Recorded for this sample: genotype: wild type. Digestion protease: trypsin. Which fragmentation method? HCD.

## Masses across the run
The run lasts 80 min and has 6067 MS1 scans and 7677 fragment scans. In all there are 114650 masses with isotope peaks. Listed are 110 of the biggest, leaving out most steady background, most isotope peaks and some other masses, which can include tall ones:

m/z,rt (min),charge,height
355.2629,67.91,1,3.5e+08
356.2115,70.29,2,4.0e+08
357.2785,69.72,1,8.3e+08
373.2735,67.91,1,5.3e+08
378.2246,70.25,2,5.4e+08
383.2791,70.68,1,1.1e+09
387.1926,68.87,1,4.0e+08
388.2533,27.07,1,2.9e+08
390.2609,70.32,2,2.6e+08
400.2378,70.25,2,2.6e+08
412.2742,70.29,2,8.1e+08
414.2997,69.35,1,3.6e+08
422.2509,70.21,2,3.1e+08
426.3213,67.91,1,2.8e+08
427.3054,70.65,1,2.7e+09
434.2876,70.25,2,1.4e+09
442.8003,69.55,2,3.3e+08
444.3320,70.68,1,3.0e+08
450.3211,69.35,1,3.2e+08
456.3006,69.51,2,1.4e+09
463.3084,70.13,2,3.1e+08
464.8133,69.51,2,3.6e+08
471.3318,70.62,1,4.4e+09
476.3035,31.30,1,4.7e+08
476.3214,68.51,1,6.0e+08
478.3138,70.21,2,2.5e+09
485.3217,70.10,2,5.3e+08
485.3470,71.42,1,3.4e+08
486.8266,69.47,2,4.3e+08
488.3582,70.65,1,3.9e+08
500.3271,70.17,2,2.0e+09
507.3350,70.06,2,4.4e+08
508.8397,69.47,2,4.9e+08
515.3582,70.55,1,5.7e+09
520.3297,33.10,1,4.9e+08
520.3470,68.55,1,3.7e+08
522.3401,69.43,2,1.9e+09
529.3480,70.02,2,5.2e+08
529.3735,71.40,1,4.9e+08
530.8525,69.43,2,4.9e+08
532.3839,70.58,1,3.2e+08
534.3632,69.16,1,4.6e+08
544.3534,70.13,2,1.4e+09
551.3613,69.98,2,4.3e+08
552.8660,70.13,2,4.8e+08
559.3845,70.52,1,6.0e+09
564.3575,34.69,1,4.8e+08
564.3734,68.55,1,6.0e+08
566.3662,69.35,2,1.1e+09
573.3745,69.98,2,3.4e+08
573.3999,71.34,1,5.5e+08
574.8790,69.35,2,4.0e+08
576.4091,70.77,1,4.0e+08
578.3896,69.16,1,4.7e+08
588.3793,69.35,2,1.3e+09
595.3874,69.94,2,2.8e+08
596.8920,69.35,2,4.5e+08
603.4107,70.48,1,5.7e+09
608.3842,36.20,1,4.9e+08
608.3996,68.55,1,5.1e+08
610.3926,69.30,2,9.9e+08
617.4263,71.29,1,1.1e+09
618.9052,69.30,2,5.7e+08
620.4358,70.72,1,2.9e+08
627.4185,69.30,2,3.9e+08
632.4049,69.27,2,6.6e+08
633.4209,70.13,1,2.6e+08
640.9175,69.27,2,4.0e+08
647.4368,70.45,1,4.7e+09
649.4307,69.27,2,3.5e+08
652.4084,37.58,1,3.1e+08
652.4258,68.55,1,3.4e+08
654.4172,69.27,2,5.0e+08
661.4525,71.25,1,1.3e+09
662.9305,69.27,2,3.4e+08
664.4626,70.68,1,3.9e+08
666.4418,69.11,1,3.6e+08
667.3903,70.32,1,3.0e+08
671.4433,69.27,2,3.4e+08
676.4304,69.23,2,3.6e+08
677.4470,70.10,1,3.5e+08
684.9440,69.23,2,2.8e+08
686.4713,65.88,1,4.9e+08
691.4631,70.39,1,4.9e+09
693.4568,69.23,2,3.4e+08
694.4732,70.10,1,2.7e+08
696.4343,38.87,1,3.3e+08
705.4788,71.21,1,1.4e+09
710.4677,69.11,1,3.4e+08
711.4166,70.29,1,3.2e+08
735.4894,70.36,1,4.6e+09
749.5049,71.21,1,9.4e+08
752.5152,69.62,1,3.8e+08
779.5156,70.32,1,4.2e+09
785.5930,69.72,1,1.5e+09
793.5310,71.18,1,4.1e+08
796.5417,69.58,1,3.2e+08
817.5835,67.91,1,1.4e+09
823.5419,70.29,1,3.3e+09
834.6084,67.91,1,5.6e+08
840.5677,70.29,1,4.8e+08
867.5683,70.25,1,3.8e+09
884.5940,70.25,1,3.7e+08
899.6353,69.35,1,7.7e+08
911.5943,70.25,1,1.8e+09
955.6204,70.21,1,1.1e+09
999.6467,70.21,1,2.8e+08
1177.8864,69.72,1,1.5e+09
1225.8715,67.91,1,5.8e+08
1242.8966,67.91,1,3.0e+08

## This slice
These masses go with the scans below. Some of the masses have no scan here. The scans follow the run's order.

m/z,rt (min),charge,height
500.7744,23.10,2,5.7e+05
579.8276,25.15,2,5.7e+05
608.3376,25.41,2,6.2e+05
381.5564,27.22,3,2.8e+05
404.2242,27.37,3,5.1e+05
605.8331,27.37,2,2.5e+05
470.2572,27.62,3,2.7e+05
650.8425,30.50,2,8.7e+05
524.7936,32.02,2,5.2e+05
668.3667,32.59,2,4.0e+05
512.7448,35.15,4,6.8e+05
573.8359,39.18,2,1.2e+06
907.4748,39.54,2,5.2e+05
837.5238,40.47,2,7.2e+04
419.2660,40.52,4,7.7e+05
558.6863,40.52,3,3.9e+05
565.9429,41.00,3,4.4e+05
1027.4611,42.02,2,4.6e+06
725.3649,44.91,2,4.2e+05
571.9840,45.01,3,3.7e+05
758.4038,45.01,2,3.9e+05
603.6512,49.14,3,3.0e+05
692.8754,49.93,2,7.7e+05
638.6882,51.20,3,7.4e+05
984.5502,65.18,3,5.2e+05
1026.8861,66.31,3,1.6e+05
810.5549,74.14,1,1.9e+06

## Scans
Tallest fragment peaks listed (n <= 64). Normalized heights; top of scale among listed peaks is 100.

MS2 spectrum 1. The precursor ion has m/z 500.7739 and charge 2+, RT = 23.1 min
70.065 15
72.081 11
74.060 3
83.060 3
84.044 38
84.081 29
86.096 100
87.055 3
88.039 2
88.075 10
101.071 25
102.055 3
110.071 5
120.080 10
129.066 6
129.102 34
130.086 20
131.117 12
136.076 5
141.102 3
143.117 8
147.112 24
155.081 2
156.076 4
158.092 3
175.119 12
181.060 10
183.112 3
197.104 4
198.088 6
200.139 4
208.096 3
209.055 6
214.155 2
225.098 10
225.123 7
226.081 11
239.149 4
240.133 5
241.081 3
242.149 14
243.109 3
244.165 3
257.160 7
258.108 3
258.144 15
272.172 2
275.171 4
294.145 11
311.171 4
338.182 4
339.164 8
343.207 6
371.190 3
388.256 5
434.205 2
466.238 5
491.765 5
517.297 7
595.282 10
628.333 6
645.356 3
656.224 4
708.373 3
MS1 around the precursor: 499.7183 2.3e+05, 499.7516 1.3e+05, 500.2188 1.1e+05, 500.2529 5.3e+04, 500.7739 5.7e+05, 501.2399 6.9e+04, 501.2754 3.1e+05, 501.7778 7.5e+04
Rank 1: QNLQELQK - firm, 99%
Fragment ions:
imm. L/I 86.10
imm. E-H2O 84.04
y1-H2O 129.10
imm. K-NH3 84.08
a1 101.07
y1 147.11
y1-NH3 130.09
y2-NH3 258.14
internal LQ 242.15
b2-NH3 226.08
b5-H2O 595.28
b2-H2O 225.10
b3-NH3 339.16
y2-H2O 257.16
y4 517.30
y5-NH3 628.33
p-H2O++ 491.77
y3 388.26
b4-H2O 466.24
y2 275.17
b3-H2O 338.18
b2 243.11
imm. E 102.06
b6-H2O 708.37
internal LQE 371.19
imm. N 87.06
internal QE 258.11
y5 645.36
internal LQ-CO 214.16

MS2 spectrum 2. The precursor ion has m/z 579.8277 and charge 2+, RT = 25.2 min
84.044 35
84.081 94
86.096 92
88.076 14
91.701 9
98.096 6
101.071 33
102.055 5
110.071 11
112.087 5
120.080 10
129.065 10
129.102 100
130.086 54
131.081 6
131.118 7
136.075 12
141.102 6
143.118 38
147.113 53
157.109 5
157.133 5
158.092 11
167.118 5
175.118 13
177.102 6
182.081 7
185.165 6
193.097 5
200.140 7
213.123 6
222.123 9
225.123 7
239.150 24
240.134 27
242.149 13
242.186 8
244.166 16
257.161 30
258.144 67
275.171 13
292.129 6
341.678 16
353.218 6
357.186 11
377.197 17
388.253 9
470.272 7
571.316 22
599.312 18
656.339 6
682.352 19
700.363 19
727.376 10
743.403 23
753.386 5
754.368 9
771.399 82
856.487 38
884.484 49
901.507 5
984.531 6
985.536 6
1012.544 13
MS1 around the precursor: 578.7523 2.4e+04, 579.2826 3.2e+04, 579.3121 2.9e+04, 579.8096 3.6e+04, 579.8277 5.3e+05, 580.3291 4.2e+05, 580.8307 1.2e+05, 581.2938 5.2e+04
Rank 1: RAELETALQK - firm, 99%
Fragment ions:
y1-H2O 129.10
imm. K-NH3 84.08
imm. L/I 86.10
b7 771.40
y2-NH3 258.14
y1-NH3 130.09
y1 147.11
b8 884.48
a8 856.49
imm. E-H2O 84.04
imm. Q 101.07
y2-H2O 257.16
a7 743.40
p-NH3++ 571.32
b6-H2O 682.35
b6 700.36
b5 599.31
b7-H2O++ 377.20
b6-H2O++ 341.68
y2 275.17
internal LQ 242.15
b9 1012.54
b3 357.19
y3 388.25
b7-NH3 754.37
b4 470.27
y9-H2O isotope 985.54
y9-H2O 984.53
b7-H2O 753.39
imm. R-NH3 112.09
imm. E 102.06

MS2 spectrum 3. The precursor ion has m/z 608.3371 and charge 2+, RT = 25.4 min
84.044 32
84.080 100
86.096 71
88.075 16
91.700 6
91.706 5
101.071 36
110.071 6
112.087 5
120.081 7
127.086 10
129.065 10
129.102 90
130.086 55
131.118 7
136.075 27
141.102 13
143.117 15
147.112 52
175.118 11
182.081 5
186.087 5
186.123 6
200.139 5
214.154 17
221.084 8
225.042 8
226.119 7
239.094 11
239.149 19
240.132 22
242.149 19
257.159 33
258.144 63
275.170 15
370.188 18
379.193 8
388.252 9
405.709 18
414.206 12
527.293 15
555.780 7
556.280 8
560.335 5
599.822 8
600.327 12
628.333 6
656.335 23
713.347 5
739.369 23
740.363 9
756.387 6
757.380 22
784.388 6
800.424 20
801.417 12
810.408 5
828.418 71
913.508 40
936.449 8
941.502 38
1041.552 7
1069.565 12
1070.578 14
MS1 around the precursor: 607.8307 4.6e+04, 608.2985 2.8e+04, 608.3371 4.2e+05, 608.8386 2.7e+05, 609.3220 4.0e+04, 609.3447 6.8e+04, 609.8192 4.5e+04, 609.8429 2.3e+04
Rank 1: [+57.0215]-RAELETALQK - speculative, 25% or RAE[+57.0215]LETALQK - speculative, 20%
Fragment ions for the leading candidate:
imm. K-NH3 84.08
y1-H2O 129.10
imm. L/I 86.10
b7 828.42
y2-NH3 258.14
y1-NH3 130.09
y1 147.11
a8 913.51
b8 941.50
imm. Q 101.07
y2-H2O 257.16
imm. E-H2O 84.04
b6-H2O 739.37
b5 656.34
b6 757.38
a7 800.42
internal LQ 242.15
b7-H2O++ 405.71
b6-H2O++ 370.19
internal LQ-CO 214.15
y2 275.17
b4 527.29
b9 isotope 1070.58
b3 414.21
b9 1069.57
b6-NH3 740.36
y3 388.25
b6++ 379.19
p-NH3++ 599.82
y5 560.34
imm. R-NH3 112.09
b7-H2O 810.41

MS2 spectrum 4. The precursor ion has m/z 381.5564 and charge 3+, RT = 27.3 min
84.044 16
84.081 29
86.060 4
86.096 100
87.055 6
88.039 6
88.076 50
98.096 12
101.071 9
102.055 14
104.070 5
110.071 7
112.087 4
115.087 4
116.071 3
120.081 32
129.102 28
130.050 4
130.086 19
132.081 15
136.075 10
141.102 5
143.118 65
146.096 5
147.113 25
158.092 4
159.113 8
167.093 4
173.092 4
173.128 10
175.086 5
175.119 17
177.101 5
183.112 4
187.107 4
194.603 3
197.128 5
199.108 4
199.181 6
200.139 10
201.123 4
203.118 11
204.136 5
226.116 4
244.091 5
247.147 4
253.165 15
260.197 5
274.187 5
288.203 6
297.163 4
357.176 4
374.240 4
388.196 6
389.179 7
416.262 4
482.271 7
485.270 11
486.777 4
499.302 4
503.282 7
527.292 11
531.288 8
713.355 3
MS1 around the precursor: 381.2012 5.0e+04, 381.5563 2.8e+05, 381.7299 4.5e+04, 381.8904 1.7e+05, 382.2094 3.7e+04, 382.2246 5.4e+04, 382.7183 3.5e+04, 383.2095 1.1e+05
Rank 1: [+57.0215]-LRAEIENIK - fair, 65% or LRAE[+57.0215]IENIK - speculative, 10%
Fragment ions for the leading candidate:
imm. L/I 86.10
a1 143.12
imm. K-NH3 84.08
y1-H2O 129.10
y1 147.11
y1-NH3 130.09
imm. E-H2O 84.04
imm. E 102.06
b4 527.29
y4-H2O 485.27
y4 503.28
imm. N 87.06
y2 260.20
y3 374.24
internal IEN 357.18
y8++ 486.78
a4 499.30
imm. R-NH3 112.09

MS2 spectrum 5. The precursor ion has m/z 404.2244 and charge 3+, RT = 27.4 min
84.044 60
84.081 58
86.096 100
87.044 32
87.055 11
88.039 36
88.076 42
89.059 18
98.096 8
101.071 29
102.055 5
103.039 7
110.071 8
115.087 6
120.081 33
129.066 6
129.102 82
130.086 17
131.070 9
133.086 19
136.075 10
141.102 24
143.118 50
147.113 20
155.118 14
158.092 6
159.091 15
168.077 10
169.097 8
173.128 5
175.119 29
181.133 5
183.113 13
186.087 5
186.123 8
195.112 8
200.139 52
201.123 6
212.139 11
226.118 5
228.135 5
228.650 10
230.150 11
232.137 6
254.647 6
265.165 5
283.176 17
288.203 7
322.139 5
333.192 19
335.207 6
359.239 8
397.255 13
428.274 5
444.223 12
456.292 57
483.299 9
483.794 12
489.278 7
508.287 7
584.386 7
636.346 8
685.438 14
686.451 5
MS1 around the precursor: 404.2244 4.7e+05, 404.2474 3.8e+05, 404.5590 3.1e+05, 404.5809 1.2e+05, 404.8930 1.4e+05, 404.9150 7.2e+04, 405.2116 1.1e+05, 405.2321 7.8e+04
Rank 1: [+57.0215]-KPPQQLEWK - good, 85%
Fragment ions:
imm. L/I 86.10
y1-H2O 129.10
imm. E-H2O 84.04
imm. K-NH3 84.08
imm. Q 101.07
y1 147.11
b2-H2O++ 133.09
y2 333.19
y1-NH3 130.09
b2 283.18
imm. W 159.09
y3-H2O 444.22
b5 636.35
b1 186.12
b4 508.29
b4++ 254.65
b2-H2O 265.17
imm. E 102.06

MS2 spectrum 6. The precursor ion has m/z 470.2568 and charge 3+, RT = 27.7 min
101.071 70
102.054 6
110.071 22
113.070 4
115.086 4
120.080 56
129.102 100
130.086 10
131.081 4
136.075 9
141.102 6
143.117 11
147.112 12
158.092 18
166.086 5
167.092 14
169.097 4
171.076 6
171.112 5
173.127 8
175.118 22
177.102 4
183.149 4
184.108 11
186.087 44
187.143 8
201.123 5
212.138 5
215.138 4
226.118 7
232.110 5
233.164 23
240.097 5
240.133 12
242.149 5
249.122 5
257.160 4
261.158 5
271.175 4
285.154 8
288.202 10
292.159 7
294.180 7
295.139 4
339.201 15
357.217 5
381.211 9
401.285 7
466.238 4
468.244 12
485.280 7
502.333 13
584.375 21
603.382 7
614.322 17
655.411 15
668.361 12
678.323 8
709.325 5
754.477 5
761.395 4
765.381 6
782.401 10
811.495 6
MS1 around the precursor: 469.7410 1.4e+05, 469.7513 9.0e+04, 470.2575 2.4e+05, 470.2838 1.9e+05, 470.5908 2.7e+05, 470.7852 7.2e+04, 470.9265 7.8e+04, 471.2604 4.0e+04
Rank 1: [+57.0215]-ASLHGGEPTTIIR - tentative, 55% or ASLH[+57.0215]GGEPTTIIR - speculative, 15%
Fragment ions for the leading candidate:
a1 101.07
imm. H 110.07
y1 175.12
y1-NH3 158.09
y4 502.33
y2 288.20
y3 401.29
y5 603.38
imm. E 102.05
b7 709.33
b4 466.24
y2-NH3 271.18

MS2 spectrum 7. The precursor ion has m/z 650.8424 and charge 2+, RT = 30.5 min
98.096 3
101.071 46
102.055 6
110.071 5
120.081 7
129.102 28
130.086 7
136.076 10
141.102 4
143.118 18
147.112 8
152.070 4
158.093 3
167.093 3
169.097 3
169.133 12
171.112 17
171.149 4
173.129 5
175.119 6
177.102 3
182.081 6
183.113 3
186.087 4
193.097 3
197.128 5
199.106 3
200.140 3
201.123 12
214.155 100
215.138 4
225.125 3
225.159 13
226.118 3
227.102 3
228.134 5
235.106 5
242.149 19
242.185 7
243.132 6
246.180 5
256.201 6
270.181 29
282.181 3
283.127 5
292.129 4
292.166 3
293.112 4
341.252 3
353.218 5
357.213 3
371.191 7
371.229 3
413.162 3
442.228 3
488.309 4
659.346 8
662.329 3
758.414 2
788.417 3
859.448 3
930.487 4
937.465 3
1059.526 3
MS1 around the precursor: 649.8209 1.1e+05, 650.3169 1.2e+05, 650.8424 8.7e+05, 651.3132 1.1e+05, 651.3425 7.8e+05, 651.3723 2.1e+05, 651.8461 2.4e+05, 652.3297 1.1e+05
Rank 1: [+57.0215]-ALEAANADLEVK - fair, 70%
Fragment ions:
a2 214.16
a1 101.07
y1-H2O 129.10
b2 242.15
y1 147.11
y1-NH3 130.09
b3 371.19
imm. E 102.06
internal LE 243.13
y2 246.18
y9 930.49
internal LE-CO 215.14
y4 488.31
internal AN 186.09
y8 859.45
b4 442.23
y10 1059.53
y7 788.42
y3-H2O 357.21
internal AN-CO 158.09
internal LE-H2O 225.13

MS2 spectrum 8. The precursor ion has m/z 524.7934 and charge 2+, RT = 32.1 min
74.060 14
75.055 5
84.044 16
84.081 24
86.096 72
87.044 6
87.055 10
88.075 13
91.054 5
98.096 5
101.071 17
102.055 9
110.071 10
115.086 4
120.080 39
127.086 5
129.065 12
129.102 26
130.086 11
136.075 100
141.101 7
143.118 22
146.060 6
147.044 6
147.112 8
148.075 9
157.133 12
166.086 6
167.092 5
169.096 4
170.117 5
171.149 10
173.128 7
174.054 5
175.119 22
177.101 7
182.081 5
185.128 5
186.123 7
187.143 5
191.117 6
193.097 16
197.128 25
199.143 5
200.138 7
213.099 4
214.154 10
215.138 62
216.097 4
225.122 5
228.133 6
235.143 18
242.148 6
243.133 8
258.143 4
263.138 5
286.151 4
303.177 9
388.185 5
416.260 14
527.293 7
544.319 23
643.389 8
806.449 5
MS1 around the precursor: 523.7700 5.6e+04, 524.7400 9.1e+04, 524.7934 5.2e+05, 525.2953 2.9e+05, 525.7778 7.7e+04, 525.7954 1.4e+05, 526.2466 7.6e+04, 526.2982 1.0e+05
Rank 1: EIYVQLQR - firm, 99%
Fragment ions:
imm. Y 136.08
imm. L/I 86.10
a2 215.14
y4 544.32
y1 175.12
internal YV-CO 235.14
imm. Q 101.07
imm. E-H2O 84.04
y3 416.26
internal QL-CO 214.15
y2 303.18
a1 102.06
b2 243.13
y5 643.39
y4-NH3 527.29
internal VQ-CO 200.14
internal QL 242.15
internal VQ 228.13
b2-H2O 225.12
internal YV 263.14
y6 806.45
b3-H2O 388.19
y2-NH3 286.15

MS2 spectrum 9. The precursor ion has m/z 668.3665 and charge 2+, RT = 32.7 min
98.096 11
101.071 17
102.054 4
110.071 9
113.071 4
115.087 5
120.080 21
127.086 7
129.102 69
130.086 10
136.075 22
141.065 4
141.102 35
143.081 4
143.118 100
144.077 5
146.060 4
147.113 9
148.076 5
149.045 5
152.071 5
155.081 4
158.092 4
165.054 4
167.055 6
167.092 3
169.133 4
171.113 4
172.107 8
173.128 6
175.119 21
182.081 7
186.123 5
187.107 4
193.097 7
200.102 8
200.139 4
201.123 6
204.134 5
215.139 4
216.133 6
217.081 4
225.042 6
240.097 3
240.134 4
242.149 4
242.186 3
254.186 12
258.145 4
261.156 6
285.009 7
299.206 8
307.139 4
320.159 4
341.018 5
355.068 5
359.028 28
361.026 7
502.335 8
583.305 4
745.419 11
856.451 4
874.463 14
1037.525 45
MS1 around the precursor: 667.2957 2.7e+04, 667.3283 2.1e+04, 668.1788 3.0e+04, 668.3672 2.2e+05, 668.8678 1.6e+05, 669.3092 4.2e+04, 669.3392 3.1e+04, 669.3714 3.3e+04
Rank 1: [+57.0215]-LKYENELTLR - good, 85%
Fragment ions:
a1 143.12
y8 1037.53
imm. Y 136.08
y1 175.12
y7 874.46
y6 745.42
y4 502.34
b2 299.21
y1-NH3 158.09
imm. E 102.05
b1 171.11
y7-H2O 856.45

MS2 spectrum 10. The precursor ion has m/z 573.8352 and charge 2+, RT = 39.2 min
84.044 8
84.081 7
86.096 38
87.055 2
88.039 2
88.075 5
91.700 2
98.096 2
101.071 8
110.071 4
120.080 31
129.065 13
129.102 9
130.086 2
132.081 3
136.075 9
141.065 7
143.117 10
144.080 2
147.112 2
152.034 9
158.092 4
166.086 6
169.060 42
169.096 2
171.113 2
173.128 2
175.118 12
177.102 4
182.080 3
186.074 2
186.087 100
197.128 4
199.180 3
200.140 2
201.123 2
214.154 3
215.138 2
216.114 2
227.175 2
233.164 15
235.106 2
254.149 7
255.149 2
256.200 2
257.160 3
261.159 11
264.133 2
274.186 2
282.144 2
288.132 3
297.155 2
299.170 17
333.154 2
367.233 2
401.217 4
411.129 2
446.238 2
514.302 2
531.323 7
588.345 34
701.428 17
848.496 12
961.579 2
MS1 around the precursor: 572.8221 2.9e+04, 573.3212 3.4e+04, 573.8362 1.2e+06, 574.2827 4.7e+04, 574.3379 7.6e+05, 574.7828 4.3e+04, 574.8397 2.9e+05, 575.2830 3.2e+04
Rank 1: GQIFLGGSIVR - firm, 99%
Fragment ions:
b2 186.09
b2-NH3 169.06
imm. L/I 86.10
y6 588.35
imm. F 120.08
y7 701.43
b3 299.17
internal IF-CO 233.16
y8 848.50
y1 175.12
internal IF 261.16
internal LG-CO 143.12
imm. Q-NH3 84.04
imm. Q 101.07
y5 531.32
a2 158.09
y2-NH3 257.16
internal SI-CO 173.13
b3-NH3 282.14
y5-NH3 514.30
y9 961.58
b4 446.24
y2 274.19
internal SI 201.12
internal LG 171.11

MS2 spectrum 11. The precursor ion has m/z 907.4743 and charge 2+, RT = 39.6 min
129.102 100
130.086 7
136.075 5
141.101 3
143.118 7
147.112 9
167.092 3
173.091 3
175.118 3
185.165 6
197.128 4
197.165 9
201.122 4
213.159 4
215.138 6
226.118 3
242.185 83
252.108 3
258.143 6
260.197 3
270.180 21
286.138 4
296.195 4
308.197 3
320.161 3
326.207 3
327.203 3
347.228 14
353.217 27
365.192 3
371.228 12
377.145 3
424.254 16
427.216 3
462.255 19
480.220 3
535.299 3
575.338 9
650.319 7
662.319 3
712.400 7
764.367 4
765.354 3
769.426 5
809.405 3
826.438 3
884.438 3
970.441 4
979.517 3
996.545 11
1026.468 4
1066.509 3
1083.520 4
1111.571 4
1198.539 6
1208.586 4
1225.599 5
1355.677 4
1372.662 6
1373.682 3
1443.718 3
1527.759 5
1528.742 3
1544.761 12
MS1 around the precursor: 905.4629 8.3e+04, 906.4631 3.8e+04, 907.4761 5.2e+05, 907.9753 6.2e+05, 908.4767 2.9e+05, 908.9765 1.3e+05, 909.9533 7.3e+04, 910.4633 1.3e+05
Rank 1: [+57.0215]-VITAFNDGLNHLDSLK - fair, 70%
Fragment ions:
a1 129.10
a2 242.19
b3-H2O 353.22
b2 270.18
y4 462.26
b4-H2O 424.25
y3 347.23
y14 1544.76
b3 371.23
y9 996.55
y1 147.11
y5 575.34
y1-NH3 130.09
y6 712.40
internal IT 215.14
y10 1111.57
y11-NH3 1208.59
internal DGL 286.14
y14-NH3++ 764.37
internal IT-H2O 197.13
internal SL 201.12
y7 826.44
y2 260.20
y9-NH3 979.52
y13 1443.72
internal NH 252.11
internal NHLD 480.22
internal FND 377.15
internal TA 173.09
internal TAF 320.16
y7-NH3 809.41
internal LNH 365.19

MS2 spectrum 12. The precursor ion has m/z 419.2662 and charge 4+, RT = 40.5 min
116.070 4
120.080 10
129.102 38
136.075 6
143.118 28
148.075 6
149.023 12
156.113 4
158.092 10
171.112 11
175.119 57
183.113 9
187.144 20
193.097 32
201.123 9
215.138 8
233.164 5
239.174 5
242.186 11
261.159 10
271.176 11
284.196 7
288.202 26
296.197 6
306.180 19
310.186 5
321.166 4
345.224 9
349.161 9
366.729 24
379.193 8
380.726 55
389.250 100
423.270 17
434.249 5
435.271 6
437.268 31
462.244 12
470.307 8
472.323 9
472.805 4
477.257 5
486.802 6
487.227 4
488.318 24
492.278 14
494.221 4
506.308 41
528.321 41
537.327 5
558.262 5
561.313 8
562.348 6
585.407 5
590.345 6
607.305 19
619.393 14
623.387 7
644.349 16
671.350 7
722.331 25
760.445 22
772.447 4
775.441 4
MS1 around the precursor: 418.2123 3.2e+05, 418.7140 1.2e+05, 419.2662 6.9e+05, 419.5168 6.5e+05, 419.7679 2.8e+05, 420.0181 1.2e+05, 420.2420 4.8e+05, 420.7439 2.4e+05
Rank 1: GLLKPGGHLVTLVTLR - firm, 99%
Fragment ions:
y3 389.25
y1 175.12
b8++ 380.73
b11-H2O++ 528.32
b9++ 437.27
a2 143.12
y2 288.20
y4 488.32
b8 760.45
internal TL-CO 187.14
internal PGGHL 462.24
internal LK 242.19
b2 171.11
y2-NH3 271.18
y1-NH3 158.09
internal PGGH 349.16
internal VT 201.12
internal VT-H2O 183.11
internal TL 215.14
y4-H2O 470.31
internal PGGHLV 561.31
b7 623.39
b3 284.20
b10++ 486.80
b11++ 537.33

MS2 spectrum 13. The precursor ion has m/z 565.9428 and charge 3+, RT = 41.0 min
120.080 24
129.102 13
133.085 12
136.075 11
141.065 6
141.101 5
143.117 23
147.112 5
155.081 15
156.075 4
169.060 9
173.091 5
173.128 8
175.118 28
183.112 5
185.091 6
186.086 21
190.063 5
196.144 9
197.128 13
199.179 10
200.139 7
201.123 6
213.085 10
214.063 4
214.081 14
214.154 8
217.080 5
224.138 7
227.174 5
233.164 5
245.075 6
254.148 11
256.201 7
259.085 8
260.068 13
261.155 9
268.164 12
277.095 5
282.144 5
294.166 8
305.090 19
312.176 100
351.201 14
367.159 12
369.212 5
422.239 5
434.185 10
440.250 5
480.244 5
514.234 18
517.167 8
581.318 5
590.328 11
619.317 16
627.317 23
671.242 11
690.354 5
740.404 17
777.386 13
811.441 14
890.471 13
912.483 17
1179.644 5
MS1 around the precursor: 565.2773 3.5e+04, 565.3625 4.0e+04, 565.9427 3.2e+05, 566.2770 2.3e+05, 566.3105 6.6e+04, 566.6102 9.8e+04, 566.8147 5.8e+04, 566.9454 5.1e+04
Rank 1: [+57.0215]-C[+57.0215]SPDPGLTALLSDHR - fair, 75%
Fragment ions:
y2 312.18
y1 175.12
y5 627.32
b2 305.09
y4 514.23
y8 912.48
y6 740.40
y7 811.44
internal PGL 268.16
internal PDPG 367.16
b6 671.24
y11++ 590.33
b4 517.17
y2-H2O 294.17
a1 190.06
internal PGLT 369.21
internal PDPGL 480.24
internal PGLTA 440.25
y11-H2O++ 581.32
y11 1179.64
a2 277.10

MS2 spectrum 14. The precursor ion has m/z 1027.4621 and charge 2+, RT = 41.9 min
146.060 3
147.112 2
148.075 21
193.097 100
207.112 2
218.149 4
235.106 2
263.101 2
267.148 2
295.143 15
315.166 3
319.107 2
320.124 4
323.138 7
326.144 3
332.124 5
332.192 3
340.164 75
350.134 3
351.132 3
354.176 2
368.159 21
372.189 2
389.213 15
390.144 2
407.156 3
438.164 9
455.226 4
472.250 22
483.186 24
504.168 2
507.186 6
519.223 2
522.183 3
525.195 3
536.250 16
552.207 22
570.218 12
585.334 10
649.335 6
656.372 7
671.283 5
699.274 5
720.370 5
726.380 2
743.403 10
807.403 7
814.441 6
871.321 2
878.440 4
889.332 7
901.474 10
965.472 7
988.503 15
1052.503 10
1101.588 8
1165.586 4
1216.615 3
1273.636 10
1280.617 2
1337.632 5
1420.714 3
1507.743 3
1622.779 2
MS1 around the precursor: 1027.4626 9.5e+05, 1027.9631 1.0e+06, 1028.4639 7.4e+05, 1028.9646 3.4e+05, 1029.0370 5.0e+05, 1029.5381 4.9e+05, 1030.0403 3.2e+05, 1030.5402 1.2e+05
Rank 1: [+57.0215]-YFDSFGDLSSASAIM[+15.9949]GNAK - fair, 70%
Fragment ions:
a1 193.10
a2 340.16
b3 483.19
b4-H2O 552.21
y5-CH4SO 472.25
b2 368.16
y5 536.25
y4 389.21
y11-CH4SO 988.50
b4 570.22
y8-CH4SO 743.40
y14-CH4SO 1273.64
y11 1052.50
y10-CH4SO 901.47
y6-CH4SO 585.33
y12-CH4SO 1101.59
b7 889.33
y10 965.47
y8 807.40
y7-CH4SO 656.37
y9-CH4SO 814.44
y6 649.34
b5-H2O 699.27
y14 1337.63
internal FDS-H2O 332.12
y7 720.37
internal FGD 320.12
y9 878.44
y12 1165.59
y2 218.15
internal FDS 350.13
y13-CH4SO 1216.62
y3 332.19
y3-NH3 315.17
internal DSFG 407.16
y16-CH4SO 1507.74
y1 147.11
internal M[+15.9949]GNA 390.14
internal M[+15.9949]GN 319.11
internal SF-CO 207.11
internal FD 263.10
internal SF 235.11
y13 1280.62
y4-NH3 372.19
y5-NH3 519.22
b7-H2O 871.32

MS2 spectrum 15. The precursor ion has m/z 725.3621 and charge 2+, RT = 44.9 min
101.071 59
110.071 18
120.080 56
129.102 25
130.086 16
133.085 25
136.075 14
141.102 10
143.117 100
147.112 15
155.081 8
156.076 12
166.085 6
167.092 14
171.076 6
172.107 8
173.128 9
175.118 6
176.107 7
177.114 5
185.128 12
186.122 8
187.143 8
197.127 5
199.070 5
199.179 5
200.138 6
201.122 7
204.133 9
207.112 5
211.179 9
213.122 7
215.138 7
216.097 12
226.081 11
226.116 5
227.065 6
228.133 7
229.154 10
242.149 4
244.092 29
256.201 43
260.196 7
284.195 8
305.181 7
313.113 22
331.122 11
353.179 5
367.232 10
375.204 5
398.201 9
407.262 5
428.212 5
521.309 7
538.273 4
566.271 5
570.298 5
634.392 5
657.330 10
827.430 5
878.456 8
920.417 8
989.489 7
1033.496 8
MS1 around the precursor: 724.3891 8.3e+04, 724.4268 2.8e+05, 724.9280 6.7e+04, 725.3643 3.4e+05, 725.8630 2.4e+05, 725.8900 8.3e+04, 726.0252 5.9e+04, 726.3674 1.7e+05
Rank 1: [+57.0215]-ADSLQDEINFLK - tentative, 60% or AD[+57.0215]SLQDEINFLK - speculative, 5%
Fragment ions for the leading candidate:
a1 101.07
imm. F 120.08
b2 244.09
y1-H2O 129.10
b3-H2O 313.11
y1-NH3 130.09
y1 147.11
a2 216.10
b2-H2O 226.08
b3 331.12
y7 878.46
y4 521.31
y8-NH3 989.49
y2 260.20
y5 634.39
y3 407.26
internal INF 375.20

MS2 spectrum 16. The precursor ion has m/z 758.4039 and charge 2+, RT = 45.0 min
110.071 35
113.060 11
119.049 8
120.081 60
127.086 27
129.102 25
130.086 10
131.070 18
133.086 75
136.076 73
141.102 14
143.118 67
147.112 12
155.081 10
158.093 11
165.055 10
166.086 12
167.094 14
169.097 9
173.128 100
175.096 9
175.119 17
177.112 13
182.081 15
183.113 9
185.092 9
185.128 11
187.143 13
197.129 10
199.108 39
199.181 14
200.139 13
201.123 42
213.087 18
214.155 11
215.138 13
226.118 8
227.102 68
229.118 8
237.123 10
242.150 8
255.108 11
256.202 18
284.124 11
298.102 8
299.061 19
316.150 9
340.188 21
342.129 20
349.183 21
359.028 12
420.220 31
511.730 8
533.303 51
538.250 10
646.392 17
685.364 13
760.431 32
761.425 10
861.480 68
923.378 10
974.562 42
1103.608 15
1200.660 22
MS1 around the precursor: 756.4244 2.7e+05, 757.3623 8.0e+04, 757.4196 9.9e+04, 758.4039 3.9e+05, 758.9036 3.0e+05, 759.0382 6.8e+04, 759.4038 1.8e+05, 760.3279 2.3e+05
Rank 1: SLDPELTNILASSR - firm, 99%
Fragment ions:
a2 173.13
y8 861.48
y5 533.30
b2 201.12
y9 974.56
y7 760.43
y4 420.22
y11 1200.66
y3 349.18
internal PEL 340.19
internal DPE 342.13
y6 646.39
y1 175.12
y10 1103.61
y1-NH3 158.09
b3 316.15
b2-H2O 183.11

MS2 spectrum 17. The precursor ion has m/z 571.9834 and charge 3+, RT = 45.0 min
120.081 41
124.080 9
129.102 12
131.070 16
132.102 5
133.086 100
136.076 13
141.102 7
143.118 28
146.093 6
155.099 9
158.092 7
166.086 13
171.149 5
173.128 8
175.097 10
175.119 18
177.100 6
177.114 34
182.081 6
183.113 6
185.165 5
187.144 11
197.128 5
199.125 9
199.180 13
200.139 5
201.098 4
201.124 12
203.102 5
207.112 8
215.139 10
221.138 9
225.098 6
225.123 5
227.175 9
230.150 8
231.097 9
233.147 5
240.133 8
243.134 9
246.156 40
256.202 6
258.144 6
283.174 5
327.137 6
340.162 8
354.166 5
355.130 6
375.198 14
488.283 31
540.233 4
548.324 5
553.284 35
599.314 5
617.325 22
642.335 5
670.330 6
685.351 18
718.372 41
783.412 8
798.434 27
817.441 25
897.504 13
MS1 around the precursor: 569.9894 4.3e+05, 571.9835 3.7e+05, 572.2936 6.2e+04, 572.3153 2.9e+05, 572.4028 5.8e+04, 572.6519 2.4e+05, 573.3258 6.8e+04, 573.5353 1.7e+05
Rank 1: KQE[+57.0215]LELVVTELEAR - speculative, 25% or KQELE[+57.0215]LVVTELEAR - speculative, 25%
Fragment ions for the leading candidate:
b2-H2O++ 120.08
y6 718.37
y2 246.16
y4 488.28
b6 798.43
y7 817.44
y5 617.33
b5 685.35
y1 175.12
y3 375.20
b7 897.50
b2-NH3 240.13
y1-NH3 158.09
y5-H2O 599.31

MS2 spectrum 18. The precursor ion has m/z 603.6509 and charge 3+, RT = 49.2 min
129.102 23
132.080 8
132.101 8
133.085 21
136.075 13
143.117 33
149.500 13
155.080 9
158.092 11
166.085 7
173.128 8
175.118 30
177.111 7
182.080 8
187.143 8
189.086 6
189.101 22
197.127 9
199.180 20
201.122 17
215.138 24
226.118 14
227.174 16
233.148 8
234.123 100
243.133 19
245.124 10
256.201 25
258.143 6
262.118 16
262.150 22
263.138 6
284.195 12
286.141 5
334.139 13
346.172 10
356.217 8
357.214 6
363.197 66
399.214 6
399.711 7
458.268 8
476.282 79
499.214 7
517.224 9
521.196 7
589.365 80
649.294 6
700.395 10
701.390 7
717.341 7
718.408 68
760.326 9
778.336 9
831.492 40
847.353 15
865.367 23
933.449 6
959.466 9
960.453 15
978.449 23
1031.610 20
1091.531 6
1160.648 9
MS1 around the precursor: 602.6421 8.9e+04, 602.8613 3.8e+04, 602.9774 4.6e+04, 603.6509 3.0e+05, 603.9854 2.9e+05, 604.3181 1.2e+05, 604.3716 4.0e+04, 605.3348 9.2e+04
Rank 1: [+57.0215]-GFGSDKESILELITSR - fair, 75%
Fragment ions:
a2 234.12
y5 589.37
y4 476.28
y6 718.41
y3 363.20
y7 831.49
y1 175.12
internal IT 215.14
b8 865.37
b9 978.45
y2 262.15
internal IL-CO 199.18
y9 1031.61
internal LE 243.13
internal SI 201.12
b2 262.12
internal IL 227.17
b8-H2O 847.35
y1-NH3 158.09
y6-H2O 700.40
y2-NH3 245.12
y3-NH3 346.17
b7 778.34
internal IT-H2O 197.13
y10 1160.65
b7-H2O 760.33
internal IT-CO 187.14
internal SI-CO 173.13
internal ILE 356.22
y4-H2O 458.27
b5 521.20
internal KE 258.14
b6 649.29
b10 1091.53
internal TS 189.09

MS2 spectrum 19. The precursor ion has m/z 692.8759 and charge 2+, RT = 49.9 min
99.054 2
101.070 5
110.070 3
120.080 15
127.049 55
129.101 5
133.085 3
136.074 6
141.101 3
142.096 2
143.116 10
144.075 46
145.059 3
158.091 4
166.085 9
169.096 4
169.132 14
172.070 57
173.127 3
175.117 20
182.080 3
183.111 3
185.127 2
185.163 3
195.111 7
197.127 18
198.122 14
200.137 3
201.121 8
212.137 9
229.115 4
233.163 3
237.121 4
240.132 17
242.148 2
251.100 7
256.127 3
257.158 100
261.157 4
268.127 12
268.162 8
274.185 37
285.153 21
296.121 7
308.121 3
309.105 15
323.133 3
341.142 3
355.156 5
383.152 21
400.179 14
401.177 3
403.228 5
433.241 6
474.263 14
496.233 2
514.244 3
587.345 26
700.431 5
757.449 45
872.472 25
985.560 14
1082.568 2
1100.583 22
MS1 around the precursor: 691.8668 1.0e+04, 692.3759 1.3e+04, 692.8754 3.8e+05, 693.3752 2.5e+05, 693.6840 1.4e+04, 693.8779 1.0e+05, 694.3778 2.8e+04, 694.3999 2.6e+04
Rank 1: [+57.0215]-NLDLDGIIAEVR - fair, 80%
Fragment ions:
a2 257.16
b1 172.07
a1 144.08
y7 757.45
y2 274.19
y5 587.35
y8 872.47
y10 1100.58
b2 285.15
b3-NH3 383.15
y1 175.12
y4 474.26
b3 400.18
y9 985.56
b2-NH3 268.13
internal LD-CO 201.12
y6 700.43
y3 403.23
y1-NH3 158.09
internal LD 229.12
y10-H2O 1082.57
b4-NH3 496.23
internal IA 185.13

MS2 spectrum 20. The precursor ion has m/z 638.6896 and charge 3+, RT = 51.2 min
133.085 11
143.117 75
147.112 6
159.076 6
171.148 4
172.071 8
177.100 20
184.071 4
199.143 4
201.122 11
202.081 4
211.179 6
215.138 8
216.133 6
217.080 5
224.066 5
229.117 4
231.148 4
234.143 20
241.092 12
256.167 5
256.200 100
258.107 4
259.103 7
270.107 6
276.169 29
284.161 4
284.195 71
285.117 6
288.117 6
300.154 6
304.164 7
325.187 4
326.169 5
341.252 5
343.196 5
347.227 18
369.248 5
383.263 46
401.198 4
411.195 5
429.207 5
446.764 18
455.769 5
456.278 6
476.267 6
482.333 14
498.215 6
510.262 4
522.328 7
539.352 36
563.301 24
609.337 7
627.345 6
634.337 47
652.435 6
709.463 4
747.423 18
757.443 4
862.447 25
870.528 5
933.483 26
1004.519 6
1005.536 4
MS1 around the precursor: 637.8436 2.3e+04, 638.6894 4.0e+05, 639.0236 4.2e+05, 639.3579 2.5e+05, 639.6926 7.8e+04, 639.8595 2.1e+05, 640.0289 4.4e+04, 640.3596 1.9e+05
Rank 1: [+57.0215]-ILVVGIGNSAADIASELSK - fair, 75%
Fragment ions:
a2 256.20
a1 143.12
b2 284.20
y6 634.34
b3 383.26
b5 539.35
y9 933.48
y8 862.45
y5 563.30
y2 234.14
y7 747.42
y3 347.23
b4 482.33
internal GNS-H2O 241.09
internal LS 201.12
internal GN 172.07
internal GNS 259.10
internal SA 159.08
y2-H2O 216.13
internal ASE-H2O 270.11
internal ASE 288.12
y4 476.27
y10 1004.52
b6 652.44
y1 147.11
internal ADI 300.15
internal LVVG 369.25
internal SE 217.08
internal AAD 258.11
internal DI 229.12
internal NS-H2O 184.07
internal VV 199.14
internal IASE 401.20
b7 709.46
internal VV-CO 171.15
internal NS 202.08

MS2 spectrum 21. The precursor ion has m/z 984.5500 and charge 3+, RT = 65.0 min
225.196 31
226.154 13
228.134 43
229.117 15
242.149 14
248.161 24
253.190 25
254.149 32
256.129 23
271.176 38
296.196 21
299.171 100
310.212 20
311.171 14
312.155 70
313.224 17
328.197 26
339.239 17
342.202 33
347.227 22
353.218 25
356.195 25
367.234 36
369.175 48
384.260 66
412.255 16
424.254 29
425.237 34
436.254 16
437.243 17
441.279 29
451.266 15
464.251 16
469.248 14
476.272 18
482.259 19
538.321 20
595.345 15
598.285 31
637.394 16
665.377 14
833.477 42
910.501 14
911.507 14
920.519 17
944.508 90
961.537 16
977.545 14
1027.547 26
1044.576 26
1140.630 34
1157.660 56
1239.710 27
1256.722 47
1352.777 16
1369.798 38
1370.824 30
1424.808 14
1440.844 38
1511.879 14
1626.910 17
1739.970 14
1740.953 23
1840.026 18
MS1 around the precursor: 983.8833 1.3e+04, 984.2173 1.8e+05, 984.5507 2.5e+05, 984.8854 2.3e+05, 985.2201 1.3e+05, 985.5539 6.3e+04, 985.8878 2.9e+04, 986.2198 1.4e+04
Rank 1: FPGARVPWLSVQTAAPSPLRLMDLLSK with an M+1 precursor - tentative, 55%
Fragment ions:
y12 1369.80
y13 1440.84
y16 1740.95
y3 347.23
y17 1840.03
y17++ 920.52
y12-NH3 1352.78
y17-H2O++ 911.51
y14 1511.88

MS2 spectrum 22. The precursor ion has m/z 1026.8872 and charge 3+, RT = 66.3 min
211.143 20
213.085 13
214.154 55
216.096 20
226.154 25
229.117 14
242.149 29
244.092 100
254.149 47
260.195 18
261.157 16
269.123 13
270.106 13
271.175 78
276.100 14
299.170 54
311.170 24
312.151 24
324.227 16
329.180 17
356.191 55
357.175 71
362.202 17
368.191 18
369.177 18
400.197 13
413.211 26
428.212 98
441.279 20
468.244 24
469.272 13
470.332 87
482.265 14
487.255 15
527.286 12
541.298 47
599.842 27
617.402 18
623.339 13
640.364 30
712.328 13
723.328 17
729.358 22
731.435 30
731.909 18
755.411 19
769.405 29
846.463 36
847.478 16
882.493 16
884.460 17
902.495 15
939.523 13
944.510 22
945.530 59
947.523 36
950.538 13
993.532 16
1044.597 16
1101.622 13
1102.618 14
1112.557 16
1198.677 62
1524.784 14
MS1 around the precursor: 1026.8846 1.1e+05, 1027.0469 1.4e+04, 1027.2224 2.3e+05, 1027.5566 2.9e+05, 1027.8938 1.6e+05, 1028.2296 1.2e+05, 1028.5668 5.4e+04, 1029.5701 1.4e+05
Rank 1: [+57.0215]-ADIALVELLYHVEELDPGVVDNFPLLK - fair, 75%
Fragment ions:
b2 244.09
b4 428.21
y4 470.33
b3 357.18
y11 1198.68
y8 945.53
internal PGV 254.15
b5 541.30
y7 846.46
y6 731.44
b6 640.36
b7 769.41
y11++ 599.84
internal PGVVD 468.24
a2 216.10
internal PL 211.14
y2 260.20
y5 617.40
internal DPGV 369.18
a3 329.18
b8 882.49
internal PLL 324.23
y9 1044.60
internal DI 229.12
y10 isotope 1102.62
internal YHV 400.20
internal DPG 270.11
y10 1101.62
internal DP 213.09

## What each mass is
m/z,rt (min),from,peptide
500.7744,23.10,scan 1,QNLQELQK
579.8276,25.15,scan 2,RAELETALQK
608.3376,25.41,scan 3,[+57.0215]-RAELETALQK (only a guess)
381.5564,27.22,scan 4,[+57.0215]-LRAEIENIK (uncertain)
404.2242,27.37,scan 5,[+57.0215]-KPPQQLEWK
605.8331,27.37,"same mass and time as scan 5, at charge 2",[+57.0215]-KPPQQLEWK
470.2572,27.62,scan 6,[+57.0215]-ASLHGGEPTTIIR (uncertain)
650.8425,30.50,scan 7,[+57.0215]-ALEAANADLEVK (uncertain)
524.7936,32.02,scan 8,EIYVQLQR
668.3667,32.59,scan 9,[+57.0215]-LKYENELTLR
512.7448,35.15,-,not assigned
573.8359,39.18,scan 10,GQIFLGGSIVR
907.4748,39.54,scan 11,[+57.0215]-VITAFNDGLNHLDSLK (uncertain)
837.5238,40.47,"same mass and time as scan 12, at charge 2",GLLKPGGHLVTLVTLR
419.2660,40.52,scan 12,GLLKPGGHLVTLVTLR
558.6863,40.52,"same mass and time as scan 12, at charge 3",GLLKPGGHLVTLVTLR
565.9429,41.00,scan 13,[+57.0215]-C[+57.0215]SPDPGLTALLSDHR (uncertain)
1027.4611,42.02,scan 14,[+57.0215]-YFDSFGDLSSASAIM[+15.9949]GNAK (uncertain)
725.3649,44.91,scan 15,[+57.0215]-ADSLQDEINFLK (uncertain)
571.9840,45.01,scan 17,KQE[+57.0215]LELVVTELEAR (only a guess)
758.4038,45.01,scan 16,SLDPELTNILASSR
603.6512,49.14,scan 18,[+57.0215]-GFGSDKESILELITSR (uncertain)
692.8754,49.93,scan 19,[+57.0215]-NLDLDGIIAEVR (uncertain)
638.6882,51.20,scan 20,[+57.0215]-ILVVGIGNSAADIASELSK (uncertain)
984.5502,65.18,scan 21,FPGARVPWLSVQTAAPSPLRLMDLLSK with an M+1 precursor (uncertain)
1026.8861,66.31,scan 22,[+57.0215]-ADIALVELLYHVEELDPGVVDNFPLLK (uncertain)
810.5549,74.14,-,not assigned